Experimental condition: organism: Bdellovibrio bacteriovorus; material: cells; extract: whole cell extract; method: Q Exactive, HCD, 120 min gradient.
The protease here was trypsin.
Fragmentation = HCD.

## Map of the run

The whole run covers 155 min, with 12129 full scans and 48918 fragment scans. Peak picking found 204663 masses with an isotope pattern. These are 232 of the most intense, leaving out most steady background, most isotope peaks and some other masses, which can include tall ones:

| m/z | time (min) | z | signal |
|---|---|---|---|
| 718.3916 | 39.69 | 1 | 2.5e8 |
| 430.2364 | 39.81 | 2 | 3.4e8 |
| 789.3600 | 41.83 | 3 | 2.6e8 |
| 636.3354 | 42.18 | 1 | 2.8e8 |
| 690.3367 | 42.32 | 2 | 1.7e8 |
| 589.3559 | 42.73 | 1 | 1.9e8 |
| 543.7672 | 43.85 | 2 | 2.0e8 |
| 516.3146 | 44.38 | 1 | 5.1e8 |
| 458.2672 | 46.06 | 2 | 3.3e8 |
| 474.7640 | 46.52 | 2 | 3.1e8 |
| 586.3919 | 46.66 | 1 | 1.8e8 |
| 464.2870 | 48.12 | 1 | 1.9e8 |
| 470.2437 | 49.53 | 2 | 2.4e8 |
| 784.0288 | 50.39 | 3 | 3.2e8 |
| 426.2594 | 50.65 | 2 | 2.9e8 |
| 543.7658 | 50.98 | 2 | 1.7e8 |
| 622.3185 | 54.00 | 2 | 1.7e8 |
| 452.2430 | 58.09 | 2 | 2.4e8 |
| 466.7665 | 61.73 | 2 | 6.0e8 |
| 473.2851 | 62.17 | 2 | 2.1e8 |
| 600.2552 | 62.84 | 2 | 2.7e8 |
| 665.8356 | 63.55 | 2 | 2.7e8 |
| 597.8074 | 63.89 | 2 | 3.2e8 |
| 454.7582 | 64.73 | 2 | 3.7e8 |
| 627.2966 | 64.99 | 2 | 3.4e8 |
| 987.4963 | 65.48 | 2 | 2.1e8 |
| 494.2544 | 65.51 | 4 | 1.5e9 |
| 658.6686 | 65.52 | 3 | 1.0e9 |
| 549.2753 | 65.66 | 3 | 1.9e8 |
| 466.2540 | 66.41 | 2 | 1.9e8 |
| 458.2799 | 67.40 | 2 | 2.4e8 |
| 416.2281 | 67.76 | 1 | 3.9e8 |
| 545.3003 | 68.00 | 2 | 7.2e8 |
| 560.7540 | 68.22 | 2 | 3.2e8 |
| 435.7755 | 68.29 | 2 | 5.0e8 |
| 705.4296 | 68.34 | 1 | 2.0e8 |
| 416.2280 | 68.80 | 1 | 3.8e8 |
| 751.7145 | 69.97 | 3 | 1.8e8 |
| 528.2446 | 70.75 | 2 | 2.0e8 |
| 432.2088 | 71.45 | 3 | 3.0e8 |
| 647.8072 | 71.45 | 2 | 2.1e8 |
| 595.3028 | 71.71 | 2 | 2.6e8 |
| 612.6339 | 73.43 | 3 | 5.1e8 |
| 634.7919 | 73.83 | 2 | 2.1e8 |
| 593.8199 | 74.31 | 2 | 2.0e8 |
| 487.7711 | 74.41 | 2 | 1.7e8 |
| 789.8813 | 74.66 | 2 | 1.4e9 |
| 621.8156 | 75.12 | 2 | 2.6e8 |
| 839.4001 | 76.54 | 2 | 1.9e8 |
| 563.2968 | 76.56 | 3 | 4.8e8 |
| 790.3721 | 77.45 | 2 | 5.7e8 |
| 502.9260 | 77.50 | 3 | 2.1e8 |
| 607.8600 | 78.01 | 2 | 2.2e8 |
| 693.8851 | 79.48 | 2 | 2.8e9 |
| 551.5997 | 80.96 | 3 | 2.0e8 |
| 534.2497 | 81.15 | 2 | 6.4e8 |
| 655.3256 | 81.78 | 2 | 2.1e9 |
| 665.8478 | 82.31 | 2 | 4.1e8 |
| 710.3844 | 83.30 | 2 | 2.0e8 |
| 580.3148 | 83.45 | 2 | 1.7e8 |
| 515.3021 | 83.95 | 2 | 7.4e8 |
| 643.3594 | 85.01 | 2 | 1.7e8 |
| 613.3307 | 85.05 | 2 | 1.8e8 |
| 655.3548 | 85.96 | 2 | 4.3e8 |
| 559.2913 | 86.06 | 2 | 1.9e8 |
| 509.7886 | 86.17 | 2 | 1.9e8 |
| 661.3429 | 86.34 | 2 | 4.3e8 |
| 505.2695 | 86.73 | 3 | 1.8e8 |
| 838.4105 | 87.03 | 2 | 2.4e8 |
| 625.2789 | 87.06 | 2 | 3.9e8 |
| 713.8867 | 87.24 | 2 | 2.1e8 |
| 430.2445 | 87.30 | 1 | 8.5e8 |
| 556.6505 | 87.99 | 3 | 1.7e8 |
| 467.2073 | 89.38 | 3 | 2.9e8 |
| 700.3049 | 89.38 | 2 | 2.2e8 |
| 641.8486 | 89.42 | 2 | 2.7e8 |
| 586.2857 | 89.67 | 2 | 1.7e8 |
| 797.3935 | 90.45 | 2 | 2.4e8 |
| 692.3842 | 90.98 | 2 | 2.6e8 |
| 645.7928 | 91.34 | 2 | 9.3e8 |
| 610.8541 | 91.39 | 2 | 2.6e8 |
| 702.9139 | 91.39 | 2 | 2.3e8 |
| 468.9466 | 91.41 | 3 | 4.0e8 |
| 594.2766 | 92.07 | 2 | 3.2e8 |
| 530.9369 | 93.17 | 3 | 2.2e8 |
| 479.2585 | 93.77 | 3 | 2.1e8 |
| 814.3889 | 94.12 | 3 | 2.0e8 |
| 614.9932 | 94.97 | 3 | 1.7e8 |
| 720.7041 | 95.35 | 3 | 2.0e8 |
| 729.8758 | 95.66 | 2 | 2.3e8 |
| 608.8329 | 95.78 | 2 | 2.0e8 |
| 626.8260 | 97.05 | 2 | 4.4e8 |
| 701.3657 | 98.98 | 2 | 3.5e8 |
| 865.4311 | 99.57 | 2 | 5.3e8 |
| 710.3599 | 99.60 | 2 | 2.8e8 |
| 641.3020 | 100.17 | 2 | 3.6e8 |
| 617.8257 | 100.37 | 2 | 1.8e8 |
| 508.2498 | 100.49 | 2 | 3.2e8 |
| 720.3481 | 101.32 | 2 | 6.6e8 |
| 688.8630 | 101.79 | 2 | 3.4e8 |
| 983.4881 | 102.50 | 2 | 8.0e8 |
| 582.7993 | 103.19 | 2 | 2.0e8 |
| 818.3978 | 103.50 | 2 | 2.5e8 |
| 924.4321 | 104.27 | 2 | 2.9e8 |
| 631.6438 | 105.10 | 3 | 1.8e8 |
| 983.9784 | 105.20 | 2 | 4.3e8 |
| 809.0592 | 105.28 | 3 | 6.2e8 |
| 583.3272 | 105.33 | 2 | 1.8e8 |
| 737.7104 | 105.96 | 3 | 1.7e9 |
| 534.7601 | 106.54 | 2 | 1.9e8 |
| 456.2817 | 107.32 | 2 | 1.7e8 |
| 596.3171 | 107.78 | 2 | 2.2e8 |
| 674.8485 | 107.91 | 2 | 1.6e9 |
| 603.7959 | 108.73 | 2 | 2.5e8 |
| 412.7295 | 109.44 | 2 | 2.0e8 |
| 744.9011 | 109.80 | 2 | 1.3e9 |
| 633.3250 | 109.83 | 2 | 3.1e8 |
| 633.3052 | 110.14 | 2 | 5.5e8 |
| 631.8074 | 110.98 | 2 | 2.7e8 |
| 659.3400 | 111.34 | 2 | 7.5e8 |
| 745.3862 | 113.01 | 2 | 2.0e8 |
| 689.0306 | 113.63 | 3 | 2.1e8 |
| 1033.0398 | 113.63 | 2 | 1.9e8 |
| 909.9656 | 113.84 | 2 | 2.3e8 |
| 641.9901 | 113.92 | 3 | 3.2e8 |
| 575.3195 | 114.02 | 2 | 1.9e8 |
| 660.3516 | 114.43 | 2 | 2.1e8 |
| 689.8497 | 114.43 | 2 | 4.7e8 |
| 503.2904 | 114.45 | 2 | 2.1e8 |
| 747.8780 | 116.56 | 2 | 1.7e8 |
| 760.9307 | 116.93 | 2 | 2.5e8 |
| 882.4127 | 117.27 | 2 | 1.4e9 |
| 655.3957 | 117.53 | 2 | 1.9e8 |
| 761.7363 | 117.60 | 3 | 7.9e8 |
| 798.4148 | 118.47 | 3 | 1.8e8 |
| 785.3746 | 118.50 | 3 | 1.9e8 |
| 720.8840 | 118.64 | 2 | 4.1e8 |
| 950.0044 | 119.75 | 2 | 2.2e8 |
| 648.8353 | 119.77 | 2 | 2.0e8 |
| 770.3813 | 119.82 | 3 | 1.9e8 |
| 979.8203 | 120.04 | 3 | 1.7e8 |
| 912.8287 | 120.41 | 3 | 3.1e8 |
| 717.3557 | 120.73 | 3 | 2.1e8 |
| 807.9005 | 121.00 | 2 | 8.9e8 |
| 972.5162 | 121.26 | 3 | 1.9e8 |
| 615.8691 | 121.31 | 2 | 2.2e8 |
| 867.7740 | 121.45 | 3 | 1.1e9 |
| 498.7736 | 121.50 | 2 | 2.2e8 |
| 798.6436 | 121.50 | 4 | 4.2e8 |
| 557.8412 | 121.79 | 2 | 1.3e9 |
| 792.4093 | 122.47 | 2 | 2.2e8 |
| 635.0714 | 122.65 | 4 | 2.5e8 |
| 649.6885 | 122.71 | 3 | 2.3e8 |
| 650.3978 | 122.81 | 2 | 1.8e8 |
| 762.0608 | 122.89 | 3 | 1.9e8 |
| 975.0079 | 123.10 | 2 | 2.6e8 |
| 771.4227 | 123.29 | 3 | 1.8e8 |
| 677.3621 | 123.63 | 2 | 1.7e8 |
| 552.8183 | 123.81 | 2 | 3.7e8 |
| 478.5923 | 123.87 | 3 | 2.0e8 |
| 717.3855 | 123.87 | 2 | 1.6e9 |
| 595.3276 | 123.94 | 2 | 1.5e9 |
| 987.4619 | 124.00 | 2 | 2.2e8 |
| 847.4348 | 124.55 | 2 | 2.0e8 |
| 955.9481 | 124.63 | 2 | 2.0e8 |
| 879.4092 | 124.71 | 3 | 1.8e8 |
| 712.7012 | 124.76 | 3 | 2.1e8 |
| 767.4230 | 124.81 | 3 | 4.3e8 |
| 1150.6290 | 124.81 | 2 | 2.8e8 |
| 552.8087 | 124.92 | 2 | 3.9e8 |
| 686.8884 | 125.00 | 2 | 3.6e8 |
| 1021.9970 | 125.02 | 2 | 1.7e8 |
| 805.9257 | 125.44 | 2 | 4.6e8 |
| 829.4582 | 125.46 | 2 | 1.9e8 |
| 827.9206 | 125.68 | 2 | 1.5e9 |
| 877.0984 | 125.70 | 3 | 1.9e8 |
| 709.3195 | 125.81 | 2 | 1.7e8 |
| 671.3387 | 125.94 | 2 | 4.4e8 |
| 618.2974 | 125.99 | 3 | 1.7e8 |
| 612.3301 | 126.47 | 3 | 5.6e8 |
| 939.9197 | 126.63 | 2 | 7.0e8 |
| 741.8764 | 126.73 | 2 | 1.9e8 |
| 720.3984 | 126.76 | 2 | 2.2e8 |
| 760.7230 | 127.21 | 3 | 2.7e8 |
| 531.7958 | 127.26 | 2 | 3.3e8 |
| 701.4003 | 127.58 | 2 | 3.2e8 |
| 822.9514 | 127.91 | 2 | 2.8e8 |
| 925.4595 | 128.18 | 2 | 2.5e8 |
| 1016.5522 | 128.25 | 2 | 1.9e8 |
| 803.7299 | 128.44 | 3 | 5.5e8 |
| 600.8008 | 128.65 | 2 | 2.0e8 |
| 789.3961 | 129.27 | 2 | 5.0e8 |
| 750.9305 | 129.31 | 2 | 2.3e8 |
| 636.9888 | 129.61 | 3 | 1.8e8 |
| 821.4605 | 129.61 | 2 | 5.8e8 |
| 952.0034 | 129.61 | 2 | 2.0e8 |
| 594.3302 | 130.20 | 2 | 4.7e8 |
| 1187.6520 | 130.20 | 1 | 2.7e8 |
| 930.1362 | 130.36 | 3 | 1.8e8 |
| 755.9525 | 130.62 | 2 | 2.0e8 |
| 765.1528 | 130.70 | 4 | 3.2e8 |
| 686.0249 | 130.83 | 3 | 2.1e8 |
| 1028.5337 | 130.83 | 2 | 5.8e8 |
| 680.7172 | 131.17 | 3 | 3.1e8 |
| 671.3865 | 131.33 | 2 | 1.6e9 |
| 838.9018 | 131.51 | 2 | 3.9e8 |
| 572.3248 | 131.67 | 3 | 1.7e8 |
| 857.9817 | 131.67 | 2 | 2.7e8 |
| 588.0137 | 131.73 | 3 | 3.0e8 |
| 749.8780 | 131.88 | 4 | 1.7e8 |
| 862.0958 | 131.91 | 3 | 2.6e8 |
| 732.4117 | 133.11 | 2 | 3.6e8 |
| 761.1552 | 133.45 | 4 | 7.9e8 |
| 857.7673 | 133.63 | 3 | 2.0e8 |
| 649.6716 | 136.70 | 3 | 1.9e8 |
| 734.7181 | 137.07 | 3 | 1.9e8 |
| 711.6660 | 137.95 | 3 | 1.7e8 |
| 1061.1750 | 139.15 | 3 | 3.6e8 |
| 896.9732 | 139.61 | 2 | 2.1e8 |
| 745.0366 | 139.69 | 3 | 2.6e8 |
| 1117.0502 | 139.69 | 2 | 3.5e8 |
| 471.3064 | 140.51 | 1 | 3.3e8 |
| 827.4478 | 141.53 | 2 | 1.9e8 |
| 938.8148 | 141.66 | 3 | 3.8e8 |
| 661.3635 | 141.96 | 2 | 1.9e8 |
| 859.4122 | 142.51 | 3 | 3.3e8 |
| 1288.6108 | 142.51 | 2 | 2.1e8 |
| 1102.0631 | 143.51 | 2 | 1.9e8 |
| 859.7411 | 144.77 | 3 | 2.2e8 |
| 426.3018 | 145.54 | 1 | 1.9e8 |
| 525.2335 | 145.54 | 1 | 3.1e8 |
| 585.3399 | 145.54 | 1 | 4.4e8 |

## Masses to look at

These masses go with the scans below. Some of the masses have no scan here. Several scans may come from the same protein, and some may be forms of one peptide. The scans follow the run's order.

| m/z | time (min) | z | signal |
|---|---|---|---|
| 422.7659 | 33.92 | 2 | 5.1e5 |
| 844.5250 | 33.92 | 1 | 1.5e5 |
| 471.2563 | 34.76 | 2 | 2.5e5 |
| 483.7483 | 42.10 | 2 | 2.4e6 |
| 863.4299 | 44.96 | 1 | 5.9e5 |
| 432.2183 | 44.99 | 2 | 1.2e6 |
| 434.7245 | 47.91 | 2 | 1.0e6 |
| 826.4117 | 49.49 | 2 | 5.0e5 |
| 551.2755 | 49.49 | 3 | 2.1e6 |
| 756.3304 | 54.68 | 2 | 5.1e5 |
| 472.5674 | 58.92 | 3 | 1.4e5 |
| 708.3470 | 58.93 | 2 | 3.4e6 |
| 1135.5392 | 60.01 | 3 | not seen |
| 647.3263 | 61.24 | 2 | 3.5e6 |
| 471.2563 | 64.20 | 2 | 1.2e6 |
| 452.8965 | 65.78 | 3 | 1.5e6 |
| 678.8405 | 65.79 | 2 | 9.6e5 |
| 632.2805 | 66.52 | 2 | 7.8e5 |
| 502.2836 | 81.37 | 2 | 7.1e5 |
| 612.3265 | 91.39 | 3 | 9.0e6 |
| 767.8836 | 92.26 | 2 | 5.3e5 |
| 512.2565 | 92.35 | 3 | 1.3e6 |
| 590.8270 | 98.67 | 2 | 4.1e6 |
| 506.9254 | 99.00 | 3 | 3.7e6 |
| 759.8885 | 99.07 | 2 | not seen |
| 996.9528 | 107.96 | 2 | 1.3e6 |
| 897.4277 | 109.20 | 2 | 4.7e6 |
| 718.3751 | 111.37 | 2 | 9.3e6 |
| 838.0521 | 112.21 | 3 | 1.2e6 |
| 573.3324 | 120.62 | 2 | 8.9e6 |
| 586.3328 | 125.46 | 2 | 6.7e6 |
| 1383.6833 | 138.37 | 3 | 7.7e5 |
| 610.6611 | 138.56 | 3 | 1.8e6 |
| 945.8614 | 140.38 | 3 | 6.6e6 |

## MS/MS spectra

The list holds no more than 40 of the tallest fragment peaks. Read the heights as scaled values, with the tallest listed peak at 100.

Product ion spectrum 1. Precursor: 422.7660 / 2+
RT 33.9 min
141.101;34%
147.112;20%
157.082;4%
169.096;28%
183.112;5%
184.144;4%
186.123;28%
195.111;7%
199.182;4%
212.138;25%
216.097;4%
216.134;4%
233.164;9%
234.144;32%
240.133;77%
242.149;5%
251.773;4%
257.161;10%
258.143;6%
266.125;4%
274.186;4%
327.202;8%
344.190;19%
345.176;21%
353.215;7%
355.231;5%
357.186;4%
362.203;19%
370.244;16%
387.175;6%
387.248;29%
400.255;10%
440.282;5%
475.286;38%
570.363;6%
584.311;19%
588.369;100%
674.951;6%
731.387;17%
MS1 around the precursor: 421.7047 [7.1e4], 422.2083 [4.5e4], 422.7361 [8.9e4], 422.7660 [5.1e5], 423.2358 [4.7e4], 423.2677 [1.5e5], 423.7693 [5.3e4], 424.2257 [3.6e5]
Plausible peptides:
  KQILQSK (confidence 0.99)
What each peak is: 147.112 -> y1 | 234.144 -> y2 | 362.203 -> y3 | 475.286 -> y4 | 588.369 -> y5 | 257.161 -> b2 | 370.244 -> b3 | 216.134 -> y2-H2O | 344.190 -> y3-H2O | 345.176 -> y3-NH3 | 570.363 -> y5-H2O | 240.133 -> b2-NH3 | 353.215 -> b3-NH3 | 233.164 -> b4-H2O^2 | 216.097 -> internal-QS | 242.149 -> internal-QI | 355.231 -> internal-QIL

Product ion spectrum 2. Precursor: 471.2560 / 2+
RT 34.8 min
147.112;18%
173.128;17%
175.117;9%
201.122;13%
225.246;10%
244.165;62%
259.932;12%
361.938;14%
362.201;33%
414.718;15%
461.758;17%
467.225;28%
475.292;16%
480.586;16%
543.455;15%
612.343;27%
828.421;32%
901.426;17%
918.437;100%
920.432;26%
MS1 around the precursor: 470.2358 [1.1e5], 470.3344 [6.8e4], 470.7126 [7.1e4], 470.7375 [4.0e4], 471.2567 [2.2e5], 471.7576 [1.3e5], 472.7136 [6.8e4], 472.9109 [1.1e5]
Plausible peptides:
  LSEHLSQK (confidence 0.99)
What each peak is: 147.112 -> y1 | 362.201 -> y3 | 475.292 -> y4 | 612.343 -> y5 | 828.421 -> y7 | 414.718 -> y7^2 | 201.122 -> b2 | 467.225 -> b4 | 173.128 -> a2

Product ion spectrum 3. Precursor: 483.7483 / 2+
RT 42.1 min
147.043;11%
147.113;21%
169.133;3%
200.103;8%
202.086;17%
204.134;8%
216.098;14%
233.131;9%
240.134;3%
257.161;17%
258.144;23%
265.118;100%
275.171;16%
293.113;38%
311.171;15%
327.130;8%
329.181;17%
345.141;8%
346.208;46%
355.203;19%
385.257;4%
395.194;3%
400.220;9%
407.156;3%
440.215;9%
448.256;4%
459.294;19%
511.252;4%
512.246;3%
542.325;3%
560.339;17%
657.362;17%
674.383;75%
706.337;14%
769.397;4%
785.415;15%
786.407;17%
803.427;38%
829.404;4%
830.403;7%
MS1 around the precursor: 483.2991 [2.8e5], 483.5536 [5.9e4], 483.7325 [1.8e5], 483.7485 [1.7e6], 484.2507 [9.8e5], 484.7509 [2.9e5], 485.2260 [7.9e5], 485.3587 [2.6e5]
Plausible peptides:
  YENTLAQK (confidence 0.99)
What each peak is: 147.113 -> y1 | 275.171 -> y2 | 346.208 -> y3 | 459.294 -> y4 | 560.339 -> y5 | 674.383 -> y6 | 803.427 -> y7 | 293.113 -> b2 | 407.156 -> b3 | 257.161 -> y2-H2O | 258.144 -> y2-NH3 | 329.181 -> y3-NH3 | 542.325 -> y5-H2O | 657.362 -> y6-NH3 | 785.415 -> y7-H2O | 265.118 -> a2 | 200.103 -> internal-AQ | 216.098 -> internal-NT | 327.130 -> internal-ENT-H2O | 345.141 -> internal-ENT | 400.220 -> internal-NTLA

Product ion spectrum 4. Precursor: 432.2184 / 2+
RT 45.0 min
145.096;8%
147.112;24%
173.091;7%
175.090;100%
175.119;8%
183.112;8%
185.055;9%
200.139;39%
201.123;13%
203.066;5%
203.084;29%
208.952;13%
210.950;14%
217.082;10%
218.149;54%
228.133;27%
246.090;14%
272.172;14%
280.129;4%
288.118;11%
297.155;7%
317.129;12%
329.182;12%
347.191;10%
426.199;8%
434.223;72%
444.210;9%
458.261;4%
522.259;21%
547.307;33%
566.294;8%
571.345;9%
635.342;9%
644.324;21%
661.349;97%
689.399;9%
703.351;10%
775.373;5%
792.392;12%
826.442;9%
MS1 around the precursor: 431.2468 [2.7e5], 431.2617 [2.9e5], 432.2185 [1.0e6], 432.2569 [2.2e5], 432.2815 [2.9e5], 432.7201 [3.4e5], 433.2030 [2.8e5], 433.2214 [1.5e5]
Plausible peptides:
  AMNISEAK (confidence 0.99)
What each peak is: 147.112 -> y1 | 218.149 -> y2 | 347.191 -> y3 | 434.223 -> y4 | 547.307 -> y5 | 661.349 -> y6 | 792.392 -> y7 | 203.084 -> b2 | 317.129 -> b3 | 200.139 -> y2-H2O | 201.123 -> y2-NH3 | 329.182 -> y3-H2O | 644.324 -> y6-NH3 | 175.090 -> a2 | 217.082 -> internal-SE | 228.133 -> internal-NI | 246.090 -> internal-MN | 288.118 -> internal-SEA | 444.210 -> internal-NISE

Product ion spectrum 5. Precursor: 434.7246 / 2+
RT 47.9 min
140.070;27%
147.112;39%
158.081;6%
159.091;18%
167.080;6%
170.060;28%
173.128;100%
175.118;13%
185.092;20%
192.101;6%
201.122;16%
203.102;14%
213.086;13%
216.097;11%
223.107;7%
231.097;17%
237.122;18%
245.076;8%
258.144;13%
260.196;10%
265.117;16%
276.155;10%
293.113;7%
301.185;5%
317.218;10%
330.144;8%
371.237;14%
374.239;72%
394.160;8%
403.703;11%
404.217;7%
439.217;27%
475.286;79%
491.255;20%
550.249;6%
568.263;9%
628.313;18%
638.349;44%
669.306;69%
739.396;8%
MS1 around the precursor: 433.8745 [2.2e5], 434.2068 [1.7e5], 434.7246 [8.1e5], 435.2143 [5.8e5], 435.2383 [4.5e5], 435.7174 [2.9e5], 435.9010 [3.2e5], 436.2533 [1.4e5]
Plausible peptides:
  ETYTGVAK (confidence 0.99)
What each peak is: 147.112 -> y1 | 317.218 -> y3 | 374.239 -> y4 | 475.286 -> y5 | 638.349 -> y6 | 739.396 -> y7 | 231.097 -> b2 | 394.160 -> b3 | 201.122 -> y2-NH3 | 213.086 -> b2-H2O | 203.102 -> a2 | 258.144 -> internal-TGV

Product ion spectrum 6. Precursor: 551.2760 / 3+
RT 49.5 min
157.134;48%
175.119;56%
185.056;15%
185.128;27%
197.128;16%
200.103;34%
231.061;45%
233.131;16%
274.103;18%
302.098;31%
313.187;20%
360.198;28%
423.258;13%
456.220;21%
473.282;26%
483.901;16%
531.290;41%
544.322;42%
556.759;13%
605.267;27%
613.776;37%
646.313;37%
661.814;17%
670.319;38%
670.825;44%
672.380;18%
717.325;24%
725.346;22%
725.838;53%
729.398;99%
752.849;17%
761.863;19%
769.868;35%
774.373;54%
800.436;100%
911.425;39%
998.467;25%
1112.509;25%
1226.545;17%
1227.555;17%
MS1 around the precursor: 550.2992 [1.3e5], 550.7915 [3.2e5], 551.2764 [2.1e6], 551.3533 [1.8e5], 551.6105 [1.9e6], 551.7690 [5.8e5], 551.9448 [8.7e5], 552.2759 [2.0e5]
Plausible peptides:
  IAQLNNSHQDQLDR (confidence 0.99)
What each peak is: 175.119 -> y1 | 531.290 -> y4 | 646.313 -> y5 | 774.373 -> y6 | 911.425 -> y7 | 456.220 -> y7^2 | 998.467 -> y8 | 1112.509 -> y9 | 556.759 -> y9^2 | 1226.545 -> y10 | 613.776 -> y10^2 | 670.319 -> y11^2 | 769.868 -> y13^2 | 185.128 -> b2 | 313.187 -> b3 | 605.267 -> y10-NH3^2 | 661.814 -> y11-NH3^2 | 725.346 -> y12-H2O^2 | 725.838 -> y12-NH3^2 | 157.134 -> a2 | 200.103 -> internal-AQ | 670.825 -> y11^2 13C | 1227.555 -> y10 13C

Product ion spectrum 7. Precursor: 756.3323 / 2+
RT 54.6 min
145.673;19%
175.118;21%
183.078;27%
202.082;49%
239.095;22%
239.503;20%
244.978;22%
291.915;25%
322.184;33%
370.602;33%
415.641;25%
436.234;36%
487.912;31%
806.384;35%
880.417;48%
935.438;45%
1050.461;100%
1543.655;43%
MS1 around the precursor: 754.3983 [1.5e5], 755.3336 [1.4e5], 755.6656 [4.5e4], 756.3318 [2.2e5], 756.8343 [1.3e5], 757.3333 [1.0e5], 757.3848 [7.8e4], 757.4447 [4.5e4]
Plausible peptides:
  SNLM(ox)DEQNQNFR (confidence 0.99)
What each peak is: 175.118 -> y1 | 322.184 -> y2 | 436.234 -> y3 | 806.384 -> y6 | 935.438 -> y7 | 1050.461 -> y8 | 202.082 -> b2

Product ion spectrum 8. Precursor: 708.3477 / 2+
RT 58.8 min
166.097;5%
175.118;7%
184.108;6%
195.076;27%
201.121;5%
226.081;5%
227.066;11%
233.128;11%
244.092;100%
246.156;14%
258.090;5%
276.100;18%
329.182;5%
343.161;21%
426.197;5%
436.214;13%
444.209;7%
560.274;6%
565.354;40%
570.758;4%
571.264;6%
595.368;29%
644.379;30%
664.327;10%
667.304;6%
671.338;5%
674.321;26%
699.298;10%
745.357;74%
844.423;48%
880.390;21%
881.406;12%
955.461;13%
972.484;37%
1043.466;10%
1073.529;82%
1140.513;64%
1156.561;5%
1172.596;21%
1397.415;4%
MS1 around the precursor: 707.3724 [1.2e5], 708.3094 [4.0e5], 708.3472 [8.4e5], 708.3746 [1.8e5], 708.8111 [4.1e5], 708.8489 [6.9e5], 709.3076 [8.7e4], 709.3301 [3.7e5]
Plausible peptides:
  DQVTQVANNAEAR (confidence 0.99)
What each peak is: 175.118 -> y1 | 246.156 -> y2 | 560.274 -> y5 | 674.321 -> y6 | 745.357 -> y7 | 844.423 -> y8 | 972.484 -> y9 | 1073.529 -> y10 | 1172.596 -> y11 | 244.092 -> b2 | 343.161 -> b3 | 444.209 -> b4 | 671.338 -> b6 | 955.461 -> y9-NH3 | 226.081 -> b2-H2O | 227.066 -> b2-NH3 | 426.197 -> b4-H2O | 201.121 -> internal-VT | 329.182 -> internal-QVT

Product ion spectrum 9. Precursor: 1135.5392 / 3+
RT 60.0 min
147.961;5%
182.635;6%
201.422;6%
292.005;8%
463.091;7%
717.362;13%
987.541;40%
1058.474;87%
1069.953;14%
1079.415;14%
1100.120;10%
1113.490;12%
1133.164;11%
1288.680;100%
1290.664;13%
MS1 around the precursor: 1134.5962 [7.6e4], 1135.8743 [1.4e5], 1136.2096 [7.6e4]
Plausible peptides: none found

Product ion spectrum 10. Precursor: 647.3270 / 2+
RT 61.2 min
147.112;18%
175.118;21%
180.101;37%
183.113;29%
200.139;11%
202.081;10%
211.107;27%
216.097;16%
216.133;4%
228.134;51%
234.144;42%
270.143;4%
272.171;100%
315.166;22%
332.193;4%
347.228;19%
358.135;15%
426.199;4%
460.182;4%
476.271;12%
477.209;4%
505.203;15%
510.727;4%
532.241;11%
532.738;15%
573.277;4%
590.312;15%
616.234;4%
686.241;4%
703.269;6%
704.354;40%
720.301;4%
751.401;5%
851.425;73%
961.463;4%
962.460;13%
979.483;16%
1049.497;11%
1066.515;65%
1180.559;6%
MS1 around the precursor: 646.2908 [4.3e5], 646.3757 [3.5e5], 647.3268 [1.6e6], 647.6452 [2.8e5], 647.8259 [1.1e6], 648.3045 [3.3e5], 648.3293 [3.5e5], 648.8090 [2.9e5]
Plausible peptides:
  LNSQFNNEISK (confidence 0.99)
What each peak is: 147.112 -> y1 | 234.144 -> y2 | 347.228 -> y3 | 476.271 -> y4 | 590.312 -> y5 | 704.354 -> y6 | 851.425 -> y7 | 979.483 -> y8 | 1066.515 -> y9 | 1180.559 -> y10 | 228.134 -> b2 | 315.166 -> b3 | 216.133 -> y2-H2O | 961.463 -> y8-H2O | 962.460 -> y8-NH3 | 1049.497 -> y9-NH3 | 211.107 -> b2-NH3 | 426.199 -> b4-NH3 | 200.139 -> a2 | 202.081 -> internal-NS | 216.097 -> internal-SQ | 358.135 -> internal-NNE | 477.209 -> internal-NSQF | 505.203 -> internal-FNNE

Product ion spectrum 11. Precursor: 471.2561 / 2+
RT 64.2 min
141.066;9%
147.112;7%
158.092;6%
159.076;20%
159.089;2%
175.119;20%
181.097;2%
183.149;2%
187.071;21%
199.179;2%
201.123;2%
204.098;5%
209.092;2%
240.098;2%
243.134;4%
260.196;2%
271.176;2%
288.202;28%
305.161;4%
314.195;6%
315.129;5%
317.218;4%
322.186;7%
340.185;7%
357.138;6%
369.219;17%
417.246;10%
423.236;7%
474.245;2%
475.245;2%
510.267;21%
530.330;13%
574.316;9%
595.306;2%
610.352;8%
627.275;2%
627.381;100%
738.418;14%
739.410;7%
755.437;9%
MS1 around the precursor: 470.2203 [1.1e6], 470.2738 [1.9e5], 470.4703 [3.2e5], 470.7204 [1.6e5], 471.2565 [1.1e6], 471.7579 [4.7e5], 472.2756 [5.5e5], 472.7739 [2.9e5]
Plausible peptides:
  GEQPLELR (confidence 0.99)
What each peak is: 175.119 -> y1 | 288.202 -> y2 | 417.246 -> y3 | 530.330 -> y4 | 627.381 -> y5 | 314.195 -> y5^2 | 755.437 -> y6 | 187.071 -> b2 | 315.129 -> b3 | 158.092 -> y1-NH3 | 271.176 -> y2-NH3 | 610.352 -> y5-NH3 | 738.418 -> y6-NH3 | 369.219 -> y6-H2O^2 | 159.076 -> a2 | 243.134 -> internal-LE | 340.185 -> internal-PLE

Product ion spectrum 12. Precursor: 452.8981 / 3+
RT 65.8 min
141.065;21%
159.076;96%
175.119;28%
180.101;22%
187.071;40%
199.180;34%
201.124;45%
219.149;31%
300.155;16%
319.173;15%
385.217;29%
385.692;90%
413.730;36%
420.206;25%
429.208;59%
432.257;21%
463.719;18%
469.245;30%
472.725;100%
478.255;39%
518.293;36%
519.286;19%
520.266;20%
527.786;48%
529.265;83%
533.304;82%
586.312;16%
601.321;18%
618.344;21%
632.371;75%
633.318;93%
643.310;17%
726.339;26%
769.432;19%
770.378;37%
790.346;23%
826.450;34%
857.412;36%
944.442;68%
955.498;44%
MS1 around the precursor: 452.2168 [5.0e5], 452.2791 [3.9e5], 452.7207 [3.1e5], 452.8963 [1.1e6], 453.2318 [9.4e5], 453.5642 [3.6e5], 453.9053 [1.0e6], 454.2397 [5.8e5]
Plausible peptides:
  DAILSSHDETLR (confidence 0.99)
What each peak is: 175.119 -> y1 | 518.293 -> y4 | 633.318 -> y5 | 770.378 -> y6 | 385.692 -> y6^2 | 857.412 -> y7 | 429.208 -> y7^2 | 944.442 -> y8 | 472.725 -> y8^2 | 529.265 -> y9^2 | 187.071 -> b2 | 300.155 -> b3 | 463.719 -> y8-H2O^2 | 520.266 -> y9-H2O^2 | 159.076 -> a2 | 201.124 -> internal-LS

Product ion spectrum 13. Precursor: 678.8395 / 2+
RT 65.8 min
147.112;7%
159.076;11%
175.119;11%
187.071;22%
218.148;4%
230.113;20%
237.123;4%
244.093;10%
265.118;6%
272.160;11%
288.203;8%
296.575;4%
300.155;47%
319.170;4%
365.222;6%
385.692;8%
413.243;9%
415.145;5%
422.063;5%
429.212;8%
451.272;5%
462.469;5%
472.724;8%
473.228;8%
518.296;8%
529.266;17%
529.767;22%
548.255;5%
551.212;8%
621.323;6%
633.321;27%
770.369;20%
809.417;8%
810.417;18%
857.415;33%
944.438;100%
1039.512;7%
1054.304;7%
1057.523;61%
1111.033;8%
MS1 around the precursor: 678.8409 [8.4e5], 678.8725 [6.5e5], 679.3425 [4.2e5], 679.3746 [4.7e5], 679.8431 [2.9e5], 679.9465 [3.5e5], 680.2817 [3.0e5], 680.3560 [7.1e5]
Same neutral mass as scan 12, in a different charge state and at about the same time. Recurring here: scan 12's y5, y6, y6^2, y7, y7^2, y8, y8^2 and y9^2.
Plausible peptides:
  DAILSSHDETLR (confidence 0.99)
What each peak is: 175.119 -> y1 | 288.203 -> y2 | 518.296 -> y4 | 633.321 -> y5 | 770.369 -> y6 | 385.692 -> y6^2 | 857.415 -> y7 | 429.212 -> y7^2 | 944.438 -> y8 | 472.724 -> y8^2 | 1057.523 -> y9 | 529.266 -> y9^2 | 621.323 -> y11^2 | 187.071 -> b2 | 300.155 -> b3 | 413.243 -> b4 | 1039.512 -> y9-H2O | 159.076 -> a2 | 272.160 -> a3 | 473.228 -> y8^2 13C

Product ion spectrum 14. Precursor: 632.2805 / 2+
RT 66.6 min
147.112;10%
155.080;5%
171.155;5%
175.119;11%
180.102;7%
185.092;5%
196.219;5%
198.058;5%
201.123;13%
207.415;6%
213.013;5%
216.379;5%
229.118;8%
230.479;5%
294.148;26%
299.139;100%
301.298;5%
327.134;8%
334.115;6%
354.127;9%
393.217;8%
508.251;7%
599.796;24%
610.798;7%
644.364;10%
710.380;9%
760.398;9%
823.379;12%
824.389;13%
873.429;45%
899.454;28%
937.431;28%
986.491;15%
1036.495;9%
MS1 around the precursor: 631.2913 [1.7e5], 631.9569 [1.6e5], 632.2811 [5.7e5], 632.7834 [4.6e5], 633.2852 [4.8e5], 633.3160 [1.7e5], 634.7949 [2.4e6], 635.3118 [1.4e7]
Plausible peptides:
  YYNDSLDVM(ox)K (confidence 0.99)
What each peak is: 147.112 -> y1 | 294.148 -> y2 | 393.217 -> y3 | 823.379 -> y7 | 937.431 -> y8 | 327.134 -> b2 | 644.364 -> y6-CH4SO | 873.429 -> y8-CH4SO | 1036.495 -> y9-CH4SO | 299.139 -> a2 | 201.123 -> internal-SL | 229.118 -> internal-LD

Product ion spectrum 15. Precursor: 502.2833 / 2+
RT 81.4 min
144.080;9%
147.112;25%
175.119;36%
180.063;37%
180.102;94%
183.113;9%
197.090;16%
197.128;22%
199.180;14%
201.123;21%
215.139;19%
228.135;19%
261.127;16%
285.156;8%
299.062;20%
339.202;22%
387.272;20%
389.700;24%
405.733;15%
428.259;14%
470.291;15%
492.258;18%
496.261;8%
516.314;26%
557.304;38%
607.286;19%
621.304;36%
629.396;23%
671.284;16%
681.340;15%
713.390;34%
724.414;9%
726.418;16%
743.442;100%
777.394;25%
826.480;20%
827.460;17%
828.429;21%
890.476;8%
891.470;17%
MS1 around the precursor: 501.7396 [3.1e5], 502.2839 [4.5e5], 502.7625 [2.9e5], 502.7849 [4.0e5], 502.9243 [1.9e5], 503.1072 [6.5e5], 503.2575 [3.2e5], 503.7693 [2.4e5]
Plausible peptides:
  LM(ox)NLELVR (confidence 0.99)
What each peak is: 175.119 -> y1 | 387.272 -> y3 | 516.314 -> y4 | 629.396 -> y5 | 743.442 -> y6 | 890.476 -> y7 | 261.127 -> b2 | 726.418 -> y6-NH3 | 826.480 -> y7-CH4SO | 197.128 -> b2-CH4SO

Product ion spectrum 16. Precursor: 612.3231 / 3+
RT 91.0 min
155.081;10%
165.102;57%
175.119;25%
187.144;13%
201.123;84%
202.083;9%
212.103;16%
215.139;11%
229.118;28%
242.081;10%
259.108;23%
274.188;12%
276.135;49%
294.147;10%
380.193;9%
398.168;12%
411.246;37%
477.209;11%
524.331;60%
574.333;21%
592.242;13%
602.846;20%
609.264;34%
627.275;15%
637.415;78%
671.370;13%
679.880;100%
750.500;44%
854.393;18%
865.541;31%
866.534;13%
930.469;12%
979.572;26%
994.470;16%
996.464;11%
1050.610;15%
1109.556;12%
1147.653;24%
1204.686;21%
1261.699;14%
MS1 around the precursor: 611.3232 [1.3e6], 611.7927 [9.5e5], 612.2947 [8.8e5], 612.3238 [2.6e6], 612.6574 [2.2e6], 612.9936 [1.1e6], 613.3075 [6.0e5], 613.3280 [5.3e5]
Plausible peptides:
  FQSNPGGPANDIILHVR (confidence 0.99)
What each peak is: 175.119 -> y1 | 274.188 -> y2 | 411.246 -> y3 | 524.331 -> y4 | 637.415 -> y5 | 750.500 -> y6 | 979.572 -> y8 | 1050.610 -> y9 | 1147.653 -> y10 | 574.333 -> y10^2 | 1204.686 -> y11 | 602.846 -> y11^2 | 1261.699 -> y12 | 679.880 -> y13^2 | 276.135 -> b2 | 477.209 -> b4 | 671.370 -> y13-NH3^2 | 259.108 -> b2-NH3 | 155.081 -> internal-PG | 201.123 -> internal-DI-CO | 202.083 -> internal-SN | 212.103 -> internal-NP | 229.118 -> internal-DI | 380.193 -> internal-PGGPA | 398.168 -> internal-PAND

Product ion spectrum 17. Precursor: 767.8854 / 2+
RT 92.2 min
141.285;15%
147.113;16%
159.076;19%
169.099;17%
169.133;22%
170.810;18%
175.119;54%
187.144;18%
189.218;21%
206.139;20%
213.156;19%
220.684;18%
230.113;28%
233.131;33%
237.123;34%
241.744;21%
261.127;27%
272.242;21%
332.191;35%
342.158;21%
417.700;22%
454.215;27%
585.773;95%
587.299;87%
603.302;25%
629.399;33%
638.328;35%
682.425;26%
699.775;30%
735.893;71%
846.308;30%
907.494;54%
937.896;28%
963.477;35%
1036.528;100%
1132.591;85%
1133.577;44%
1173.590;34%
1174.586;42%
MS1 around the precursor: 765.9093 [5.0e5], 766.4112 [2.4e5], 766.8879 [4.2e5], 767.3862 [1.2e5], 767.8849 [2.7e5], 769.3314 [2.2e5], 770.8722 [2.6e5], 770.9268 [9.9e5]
Plausible peptides:
  M(ox)LTHEYDLLIDR (confidence 0.99)
What each peak is: 175.119 -> y1 | 629.399 -> y5 | 907.494 -> y7 | 1036.528 -> y8 | 1173.590 -> y9 | 587.299 -> y9^2 | 261.127 -> b2 | 233.131 -> a2 | 1174.586 -> y9 13C

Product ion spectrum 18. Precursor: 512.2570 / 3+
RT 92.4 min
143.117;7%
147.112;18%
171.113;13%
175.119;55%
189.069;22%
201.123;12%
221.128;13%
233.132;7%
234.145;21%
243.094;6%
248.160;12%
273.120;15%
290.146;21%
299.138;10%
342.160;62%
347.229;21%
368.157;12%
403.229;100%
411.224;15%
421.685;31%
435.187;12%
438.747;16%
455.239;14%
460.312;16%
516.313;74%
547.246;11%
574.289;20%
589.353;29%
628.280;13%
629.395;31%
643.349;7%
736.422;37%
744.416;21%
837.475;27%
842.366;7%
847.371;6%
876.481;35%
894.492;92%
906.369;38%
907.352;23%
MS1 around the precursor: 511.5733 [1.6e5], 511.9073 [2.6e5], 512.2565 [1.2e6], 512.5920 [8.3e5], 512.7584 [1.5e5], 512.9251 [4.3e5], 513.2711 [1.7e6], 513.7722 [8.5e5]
Plausible peptides:
  M(ox)LTHEYDLLIDR (confidence 0.99)
What each peak is: 175.119 -> y1 | 290.146 -> y2 | 403.229 -> y3 | 516.313 -> y4 | 629.395 -> y5 | 744.416 -> y6 | 628.280 -> b5 | 906.369 -> b7 | 273.120 -> y2-NH3 | 842.366 -> b7-CH4SO | 233.132 -> a2 | 368.157 -> internal-THE

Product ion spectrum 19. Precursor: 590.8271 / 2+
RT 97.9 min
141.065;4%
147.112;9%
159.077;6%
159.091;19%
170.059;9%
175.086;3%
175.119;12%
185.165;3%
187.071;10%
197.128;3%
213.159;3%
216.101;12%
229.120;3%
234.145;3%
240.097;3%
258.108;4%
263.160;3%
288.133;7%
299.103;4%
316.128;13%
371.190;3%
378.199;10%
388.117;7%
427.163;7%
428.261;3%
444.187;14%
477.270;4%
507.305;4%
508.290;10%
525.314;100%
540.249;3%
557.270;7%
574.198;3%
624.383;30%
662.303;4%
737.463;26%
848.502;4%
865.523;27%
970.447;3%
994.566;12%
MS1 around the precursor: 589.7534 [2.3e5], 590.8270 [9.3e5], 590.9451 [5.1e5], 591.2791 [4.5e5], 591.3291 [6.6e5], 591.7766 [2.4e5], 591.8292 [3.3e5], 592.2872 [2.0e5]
Plausible peptides:
  WEQLVPPGVR (confidence 0.99)
What each peak is: 175.119 -> y1 | 428.261 -> y4 | 525.314 -> y5 | 263.160 -> y5^2 | 624.383 -> y6 | 737.463 -> y7 | 865.523 -> y8 | 994.566 -> y9 | 316.128 -> b2 | 444.187 -> b3 | 557.270 -> b4 | 508.290 -> y5-NH3 | 848.502 -> y8-NH3 | 427.163 -> b3-NH3 | 540.249 -> b4-NH3 | 288.133 -> a2 | 185.165 -> internal-LV-CO | 197.128 -> internal-VP | 213.159 -> internal-LV | 240.097 -> internal-EQ-H2O | 258.108 -> internal-EQ | 371.190 -> internal-EQL | 159.091 -> W immonium

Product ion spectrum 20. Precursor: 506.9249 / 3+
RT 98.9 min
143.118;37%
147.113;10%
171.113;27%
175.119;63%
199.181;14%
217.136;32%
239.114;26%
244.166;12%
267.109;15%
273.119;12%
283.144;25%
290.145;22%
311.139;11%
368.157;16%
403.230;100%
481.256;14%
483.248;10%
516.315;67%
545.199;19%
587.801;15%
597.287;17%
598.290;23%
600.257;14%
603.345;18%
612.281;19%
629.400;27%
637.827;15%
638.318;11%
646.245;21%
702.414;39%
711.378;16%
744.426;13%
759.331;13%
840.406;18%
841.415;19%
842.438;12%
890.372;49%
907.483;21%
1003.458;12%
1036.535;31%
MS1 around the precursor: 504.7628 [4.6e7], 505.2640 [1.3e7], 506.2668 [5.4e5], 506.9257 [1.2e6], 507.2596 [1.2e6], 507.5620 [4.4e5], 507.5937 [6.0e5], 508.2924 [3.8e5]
Compared with scan 18, this peptide measures about 16.00 Da lighter. The peaks in common include scan 18's y1, y2, y3, y4, y5 and y6. Shifted by that mass: scan 18's b5 to 612.281, b7 to 890.372.
Plausible peptides:
  MLTHEYDLLIDR (confidence 0.99)
What each peak is: 175.119 -> y1 | 290.145 -> y2 | 403.230 -> y3 | 516.315 -> y4 | 629.400 -> y5 | 744.426 -> y6 | 907.483 -> y7 | 1036.535 -> y8 | 637.827 -> y10^2 | 612.281 -> b5 | 890.372 -> b7 | 1003.458 -> b8 | 273.119 -> y2-NH3 | 217.136 -> a2 | 239.114 -> internal-TH | 267.109 -> internal-HE | 368.157 -> internal-THE | 545.199 -> internal-HEYD

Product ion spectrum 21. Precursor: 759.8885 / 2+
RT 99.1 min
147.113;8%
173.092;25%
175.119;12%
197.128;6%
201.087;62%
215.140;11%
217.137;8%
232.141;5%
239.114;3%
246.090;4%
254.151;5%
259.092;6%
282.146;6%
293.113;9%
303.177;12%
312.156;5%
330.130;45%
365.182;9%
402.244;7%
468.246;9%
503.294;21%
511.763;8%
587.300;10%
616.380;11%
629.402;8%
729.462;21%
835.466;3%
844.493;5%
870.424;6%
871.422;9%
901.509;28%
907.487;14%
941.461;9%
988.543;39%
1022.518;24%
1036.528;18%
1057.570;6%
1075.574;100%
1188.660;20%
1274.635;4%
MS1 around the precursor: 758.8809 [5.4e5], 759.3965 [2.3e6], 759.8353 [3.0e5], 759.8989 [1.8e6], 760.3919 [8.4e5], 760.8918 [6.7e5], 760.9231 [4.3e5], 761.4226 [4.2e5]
Same neutral mass as scan 20, at another charge and at about the same time. Shared peaks include scan 20's y1, y5, y7 and y8.
Plausible peptides:
  MLTHEYDLLIDR (confidence 0.90)
What each peak is: 175.119 -> y1 | 629.402 -> y5 | 907.487 -> y7 | 1036.528 -> y8 | 587.300 -> y9^2 | 1274.635 -> y10 | 217.137 -> a2
Apparently also in the isolation window: AEEISSGDLITVAGR [z=2] - 201.087 -> b2 | 232.141 -> y2 | 303.177 -> y3 | 330.130 -> b3 | 402.244 -> y4 | 503.294 -> y5 | 616.380 -> y6 | 729.462 -> y7 | 844.493 -> y8 | 901.509 -> y9 | 988.543 -> y10 | 1075.574 -> y11 | 1188.660 -> y12

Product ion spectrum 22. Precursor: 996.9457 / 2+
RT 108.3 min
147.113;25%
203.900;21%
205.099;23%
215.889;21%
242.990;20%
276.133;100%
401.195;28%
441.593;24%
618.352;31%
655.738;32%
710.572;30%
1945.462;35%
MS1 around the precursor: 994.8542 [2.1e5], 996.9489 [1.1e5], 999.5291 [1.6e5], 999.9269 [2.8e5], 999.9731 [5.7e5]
Plausible peptides:
  GFAFVEM(ox)SSDSEATAAIDK with an M+1 precursor (confidence 0.60)
  none of these (confidence 0.40)
What each peak is: 147.113 -> y1 | 618.352 -> y6 | 205.099 -> b2 | 276.133 -> b3

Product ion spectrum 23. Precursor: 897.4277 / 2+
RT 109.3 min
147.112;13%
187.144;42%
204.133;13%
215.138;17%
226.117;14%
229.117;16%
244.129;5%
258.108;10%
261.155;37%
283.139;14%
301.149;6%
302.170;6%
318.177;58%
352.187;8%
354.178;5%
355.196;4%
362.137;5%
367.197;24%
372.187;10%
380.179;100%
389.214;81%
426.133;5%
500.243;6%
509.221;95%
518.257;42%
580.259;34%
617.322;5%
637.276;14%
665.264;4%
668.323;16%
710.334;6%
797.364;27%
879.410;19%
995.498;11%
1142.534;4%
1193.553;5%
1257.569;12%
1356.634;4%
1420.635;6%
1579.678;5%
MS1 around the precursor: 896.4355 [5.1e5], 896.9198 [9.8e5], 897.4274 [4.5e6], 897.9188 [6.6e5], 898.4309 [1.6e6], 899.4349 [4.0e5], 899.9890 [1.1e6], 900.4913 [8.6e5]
Plausible peptides:
  TISAYDM(ox)VVSDDIYGK with an M+1 precursor (confidence 0.90)
What each peak is: 147.112 -> y1 | 204.133 -> y2 | 367.197 -> y3 | 710.334 -> y6 | 797.364 -> y7 | 995.498 -> y9 | 1142.534 -> y10 | 1257.569 -> y11 | 1420.635 -> y12 | 215.138 -> b2 | 302.170 -> b3 | 879.410 -> y8-NH3 | 1356.634 -> y12-CH4SO | 355.196 -> b4-H2O | 518.257 -> b5-H2O | 187.144 -> a2 | 362.137 -> internal-DM(ox)V | 426.133 -> internal-YDM(ox)

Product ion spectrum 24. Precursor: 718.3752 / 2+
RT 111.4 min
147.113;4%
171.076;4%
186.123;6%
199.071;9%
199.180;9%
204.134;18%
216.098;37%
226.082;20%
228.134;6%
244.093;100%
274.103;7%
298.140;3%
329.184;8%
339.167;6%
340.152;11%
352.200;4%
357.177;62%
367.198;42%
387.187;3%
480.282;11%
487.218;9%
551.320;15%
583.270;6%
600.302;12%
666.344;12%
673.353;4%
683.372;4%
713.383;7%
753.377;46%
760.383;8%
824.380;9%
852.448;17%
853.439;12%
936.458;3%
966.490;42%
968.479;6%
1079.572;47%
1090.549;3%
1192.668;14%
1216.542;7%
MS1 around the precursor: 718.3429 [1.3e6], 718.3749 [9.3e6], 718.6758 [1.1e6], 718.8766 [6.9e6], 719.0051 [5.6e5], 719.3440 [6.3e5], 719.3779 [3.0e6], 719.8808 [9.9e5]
Plausible peptides:
  NEILNVSDAIYGK (confidence 0.99)
What each peak is: 147.113 -> y1 | 204.134 -> y2 | 367.198 -> y3 | 480.282 -> y4 | 551.320 -> y5 | 666.344 -> y6 | 753.377 -> y7 | 852.448 -> y8 | 966.490 -> y9 | 1079.572 -> y10 | 1192.668 -> y11 | 244.093 -> b2 | 357.177 -> b3 | 683.372 -> b6 | 186.123 -> y2-H2O | 226.082 -> b2-H2O | 339.167 -> b3-H2O | 340.152 -> b3-NH3 | 216.098 -> a2 | 329.184 -> a3 | 228.134 -> internal-LN | 274.103 -> internal-SDA | 387.187 -> internal-SDAI

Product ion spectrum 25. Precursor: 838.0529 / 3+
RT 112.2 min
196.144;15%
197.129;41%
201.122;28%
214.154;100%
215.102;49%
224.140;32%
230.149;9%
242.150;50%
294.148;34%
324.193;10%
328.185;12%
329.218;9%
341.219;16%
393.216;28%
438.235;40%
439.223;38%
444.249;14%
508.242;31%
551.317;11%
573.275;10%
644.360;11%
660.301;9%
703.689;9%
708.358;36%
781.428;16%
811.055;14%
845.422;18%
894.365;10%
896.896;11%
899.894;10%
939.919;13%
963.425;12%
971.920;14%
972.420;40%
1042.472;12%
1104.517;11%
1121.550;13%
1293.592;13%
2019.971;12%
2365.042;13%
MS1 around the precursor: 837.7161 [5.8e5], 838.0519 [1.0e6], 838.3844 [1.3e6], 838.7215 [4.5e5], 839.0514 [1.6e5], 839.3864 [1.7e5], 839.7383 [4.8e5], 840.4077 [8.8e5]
Plausible peptides:
  QIVDISGC(cam)DETGDYLHSIDVM(ox)K with an M+1 precursor (confidence 0.99)
What each peak is: 294.148 -> y2 | 393.216 -> y3 | 508.242 -> y4 | 708.358 -> y6 | 845.422 -> y7 | 1121.550 -> y9 | 1293.592 -> y11 | 899.894 -> y15^2 | 971.920 -> y17^2 | 242.150 -> b2 | 341.219 -> b3 | 2365.042 -> b21 | 230.149 -> y2-CH4SO | 329.218 -> y3-CH4SO | 644.360 -> y6-CH4SO | 224.140 -> b2-H2O | 324.193 -> b3-NH3 | 438.235 -> b4-H2O | 439.223 -> b4-NH3 | 551.317 -> b5-H2O | 214.154 -> a2 | 201.122 -> internal-IS | 215.102 -> internal-VD | 328.185 -> internal-IVD | 972.420 -> y17^2 13C

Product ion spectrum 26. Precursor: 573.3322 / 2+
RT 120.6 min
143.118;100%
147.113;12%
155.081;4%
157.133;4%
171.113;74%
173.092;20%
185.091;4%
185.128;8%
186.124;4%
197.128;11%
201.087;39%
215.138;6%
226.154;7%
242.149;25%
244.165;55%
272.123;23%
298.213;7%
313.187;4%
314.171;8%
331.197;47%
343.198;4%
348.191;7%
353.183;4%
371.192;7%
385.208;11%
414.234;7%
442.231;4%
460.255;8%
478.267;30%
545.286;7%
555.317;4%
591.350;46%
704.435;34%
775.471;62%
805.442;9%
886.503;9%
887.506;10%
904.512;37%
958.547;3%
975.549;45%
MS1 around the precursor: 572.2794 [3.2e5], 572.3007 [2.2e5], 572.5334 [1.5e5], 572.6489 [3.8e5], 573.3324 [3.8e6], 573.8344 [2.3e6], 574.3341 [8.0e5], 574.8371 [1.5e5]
Plausible peptides:
  GLAEAILFSPK (confidence 0.99)
What each peak is: 147.113 -> y1 | 244.165 -> y2 | 331.197 -> y3 | 478.267 -> y4 | 591.350 -> y5 | 704.435 -> y6 | 775.471 -> y7 | 904.512 -> y8 | 975.549 -> y9 | 171.113 -> b2 | 242.149 -> b3 | 371.192 -> b4 | 442.231 -> b5 | 555.317 -> b6 | 226.154 -> y2-H2O | 313.187 -> y3-H2O | 314.171 -> y3-NH3 | 460.255 -> y4-H2O | 886.503 -> y8-H2O | 353.183 -> b4-H2O | 143.118 -> a2 | 343.198 -> a4 | 414.234 -> a5 | 157.133 -> internal-LA-CO | 173.092 -> internal-AE-CO | 185.091 -> internal-SP | 185.128 -> internal-LA | 201.087 -> internal-AE | 272.123 -> internal-AEA | 298.213 -> internal-AIL | 348.191 -> internal-LFS | 385.208 -> internal-LAEA | 887.506 -> y8-H2O 13C

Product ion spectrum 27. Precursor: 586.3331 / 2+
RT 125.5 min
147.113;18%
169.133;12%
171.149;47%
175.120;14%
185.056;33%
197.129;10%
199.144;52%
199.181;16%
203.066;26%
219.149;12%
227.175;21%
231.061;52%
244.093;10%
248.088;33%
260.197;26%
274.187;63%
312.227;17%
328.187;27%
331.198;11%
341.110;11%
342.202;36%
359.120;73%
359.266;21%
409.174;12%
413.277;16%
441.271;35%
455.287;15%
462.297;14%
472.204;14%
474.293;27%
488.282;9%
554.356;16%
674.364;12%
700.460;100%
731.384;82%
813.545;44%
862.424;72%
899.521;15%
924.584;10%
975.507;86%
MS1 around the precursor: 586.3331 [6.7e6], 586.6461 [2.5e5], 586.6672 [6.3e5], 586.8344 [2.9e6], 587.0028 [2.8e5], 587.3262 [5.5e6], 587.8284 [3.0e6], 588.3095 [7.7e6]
Plausible peptides:
  DDQIIIDVIK (confidence 0.99)
What each peak is: 147.113 -> y1 | 260.197 -> y2 | 359.266 -> y3 | 474.293 -> y4 | 700.460 -> y6 | 813.545 -> y7 | 231.061 -> b2 | 359.120 -> b3 | 472.204 -> b4 | 924.584 -> y8-NH3 | 462.297 -> y8-H2O^2 | 341.110 -> b3-H2O | 203.066 -> a2 | 328.187 -> internal-IDV | 342.202 -> internal-IID | 441.271 -> internal-IIDV | 455.287 -> internal-IIID

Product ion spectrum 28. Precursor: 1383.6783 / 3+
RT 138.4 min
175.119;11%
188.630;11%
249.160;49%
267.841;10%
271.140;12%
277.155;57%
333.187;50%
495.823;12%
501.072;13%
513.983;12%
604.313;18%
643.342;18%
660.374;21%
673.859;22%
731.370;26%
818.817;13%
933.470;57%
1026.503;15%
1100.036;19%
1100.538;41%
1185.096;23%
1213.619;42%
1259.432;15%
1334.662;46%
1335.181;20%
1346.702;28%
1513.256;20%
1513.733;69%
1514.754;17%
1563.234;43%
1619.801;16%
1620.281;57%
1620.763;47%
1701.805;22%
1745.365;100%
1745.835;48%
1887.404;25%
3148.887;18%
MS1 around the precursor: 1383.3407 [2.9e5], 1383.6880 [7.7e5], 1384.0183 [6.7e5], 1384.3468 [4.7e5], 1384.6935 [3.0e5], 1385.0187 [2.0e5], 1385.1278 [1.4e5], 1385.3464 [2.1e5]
Plausible peptides:
  IYVGNLSYNVDQDQ(deam)LGGLFADFGTVDSVNIITDRDTGR (confidence 0.80)
  none of these (confidence 0.20)
What each peak is: 175.119 -> y1 | 333.187 -> y3 | 604.313 -> y5 | 933.470 -> y8 | 1346.702 -> y12 | 673.859 -> y12^2 | 731.370 -> y13^2 | 1026.503 -> y19^2 | 1100.036 -> y20^2 | 1185.096 -> y22^2 | 1213.619 -> y23^2 | 1334.662 -> y25^2 | 1513.733 -> y28^2 | 1563.234 -> y29^2 | 1620.281 -> y30^2 | 1701.805 -> y31^2 | 1887.404 -> y35^2 | 277.155 -> b2 | 660.374 -> b6 | 643.342 -> b6-NH3 | 249.160 -> a2 | 271.140 -> internal-VGN | 1100.538 -> y20^2 13C

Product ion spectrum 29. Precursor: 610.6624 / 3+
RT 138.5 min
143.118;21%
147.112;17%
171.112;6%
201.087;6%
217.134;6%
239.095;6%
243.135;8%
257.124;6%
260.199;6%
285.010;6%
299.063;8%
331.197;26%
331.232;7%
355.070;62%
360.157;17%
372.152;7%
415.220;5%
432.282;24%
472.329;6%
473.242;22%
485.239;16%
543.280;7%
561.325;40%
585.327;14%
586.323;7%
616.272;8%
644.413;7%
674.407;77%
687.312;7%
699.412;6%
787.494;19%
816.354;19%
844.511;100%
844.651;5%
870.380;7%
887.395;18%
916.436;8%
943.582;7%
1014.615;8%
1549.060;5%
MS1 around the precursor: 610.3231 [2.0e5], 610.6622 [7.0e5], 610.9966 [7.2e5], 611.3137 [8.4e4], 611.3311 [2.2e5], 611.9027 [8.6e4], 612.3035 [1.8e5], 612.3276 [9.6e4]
Plausible peptides:
  IDQQMAEAVGILETALK (confidence 0.99)
What each peak is: 147.112 -> y1 | 260.199 -> y2 | 331.232 -> y3 | 432.282 -> y4 | 561.325 -> y5 | 674.407 -> y6 | 787.494 -> y7 | 844.511 -> y8 | 943.582 -> y9 | 1014.615 -> y10 | 485.239 -> b4 | 616.272 -> b5 | 687.312 -> b6 | 816.354 -> b7 | 887.395 -> b8 | 870.380 -> b8-NH3 | 143.118 -> internal-AV-CO | 171.112 -> internal-AV | 201.087 -> internal-AE | 243.135 -> internal-LE | 257.124 -> internal-QQ | 372.152 -> internal-DQQ | 415.220 -> internal-LETA

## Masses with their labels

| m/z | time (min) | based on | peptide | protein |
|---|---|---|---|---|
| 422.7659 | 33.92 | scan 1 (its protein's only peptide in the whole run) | KQILQSK | Uncharacterized protein (A0AAQ1NY10) (rests on one peptide) |
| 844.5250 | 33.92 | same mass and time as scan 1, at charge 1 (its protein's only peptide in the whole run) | KQILQSK | Uncharacterized protein (A0AAQ1NY10) (rests on one peptide) |
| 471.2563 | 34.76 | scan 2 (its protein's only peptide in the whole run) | LSEHLSQK | yeeZ (rests on one peptide) |
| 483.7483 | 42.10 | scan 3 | YENTLAQK | Hypthetical protein (Q6MLB4) |
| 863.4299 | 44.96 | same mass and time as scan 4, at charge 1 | AMNISEAK | rbp |
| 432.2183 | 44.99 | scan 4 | AMNISEAK | rbp |
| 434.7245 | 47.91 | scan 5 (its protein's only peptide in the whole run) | ETYTGVAK | ugpB (rests on one peptide) |
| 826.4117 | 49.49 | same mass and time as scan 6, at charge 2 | IAQLNNSHQDQLDR | Hypthetical protein (Q6MLB4) |
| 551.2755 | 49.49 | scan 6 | IAQLNNSHQDQLDR | Hypthetical protein (Q6MLB4) |
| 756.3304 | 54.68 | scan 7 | SNLM(ox)DEQNQNFR | Hypthetical protein (Q6MLB4) |
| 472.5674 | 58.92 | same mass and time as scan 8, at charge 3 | DQVTQVANNAEAR | Hypthetical protein (Q6MLB4) |
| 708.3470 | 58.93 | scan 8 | DQVTQVANNAEAR | Hypthetical protein (Q6MLB4) |
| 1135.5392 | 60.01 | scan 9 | unassigned | - |
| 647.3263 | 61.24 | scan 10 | LNSQFNNEISK | Hypthetical protein (Q6MLB4) |
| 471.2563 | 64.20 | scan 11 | GEQPLELR | mvk |
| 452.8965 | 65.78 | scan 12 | DAILSSHDETLR | Hypthetical protein (Q6MLB4) |
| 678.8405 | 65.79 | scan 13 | DAILSSHDETLR | Hypthetical protein (Q6MLB4) |
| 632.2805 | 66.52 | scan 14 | YYNDSLDVM(ox)K | Hypthetical protein (Q6MLB4) |
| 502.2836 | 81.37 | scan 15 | LM(ox)NLELVR | Nicotinate-nucleotide adenylyltransferase (Q6MK64) |
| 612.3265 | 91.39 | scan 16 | FQSNPGGPANDIILHVR | Nicotinate-nucleotide adenylyltransferase (Q6MK64) |
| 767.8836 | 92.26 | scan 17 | M(ox)LTHEYDLLIDR | Nicotinate-nucleotide adenylyltransferase (Q6MK64) |
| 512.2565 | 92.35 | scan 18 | M(ox)LTHEYDLLIDR | Nicotinate-nucleotide adenylyltransferase (Q6MK64) |
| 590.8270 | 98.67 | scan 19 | WEQLVPPGVR | Nicotinate-nucleotide adenylyltransferase (Q6MK64) |
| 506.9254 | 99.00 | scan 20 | MLTHEYDLLIDR | Nicotinate-nucleotide adenylyltransferase (Q6MK64) |
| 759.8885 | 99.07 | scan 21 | MLTHEYDLLIDR | Nicotinate-nucleotide adenylyltransferase (Q6MK64) |
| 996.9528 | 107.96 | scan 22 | GFAFVEM(ox)SSDSEATAAIDK with an M+1 precursor (uncertain) | rbp, if the peptide is right |
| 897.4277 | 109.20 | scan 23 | TISAYDM(ox)VVSDDIYGK with an M+1 precursor | Nicotinate-nucleotide adenylyltransferase (Q6MK64) |
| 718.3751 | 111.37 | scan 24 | NEILNVSDAIYGK | Nicotinate-nucleotide adenylyltransferase (Q6MK64) |
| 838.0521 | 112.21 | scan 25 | QIVDISGC(cam)DETGDYLHSIDVM(ox)K with an M+1 precursor | Nicotinate-nucleotide adenylyltransferase (Q6MK64) |
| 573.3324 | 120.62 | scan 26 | GLAEAILFSPK | Nicotinate-nucleotide adenylyltransferase (Q6MK64) |
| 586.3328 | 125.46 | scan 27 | DDQIIIDVIK | Nicotinate-nucleotide adenylyltransferase (Q6MK64) |
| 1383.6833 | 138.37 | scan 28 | IYVGNLSYNVDQDQ(deam)LGGLFADFGTVDSVNIITDRDTGR (uncertain) | rbp, if the peptide is right |
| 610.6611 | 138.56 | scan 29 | IDQQMAEAVGILETALK | mvk |
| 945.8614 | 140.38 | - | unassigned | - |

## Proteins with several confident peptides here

- Scans 3, 6, 7, 8, 10, 12, 13 and 14: 7 peptides of Hypthetical protein (Bd2100, Q6MLB4). These scans cover residues 175-186, 254-273, 294-304, 388-400, 418-427 and 522-535 of its 558 residues.
- Scans 11 and 29: 2 peptides of Mvk protein (mvk, Q6MMJ8). These scans cover residues 44-51 and 203-219 of its 295 residues.
- Scans 15, 16, 17, 18, 19, 20, 21, 23, 24, 25, 26 and 27: 9 peptides of Nicotinate-nucleotide adenylyltransferase (Bd2547, Q6MK64). These scans cover residues 51-66, 81-92, 129-145, 189-198, 211-218, 220-243, 417-438 and 447-456 of its 468 residues.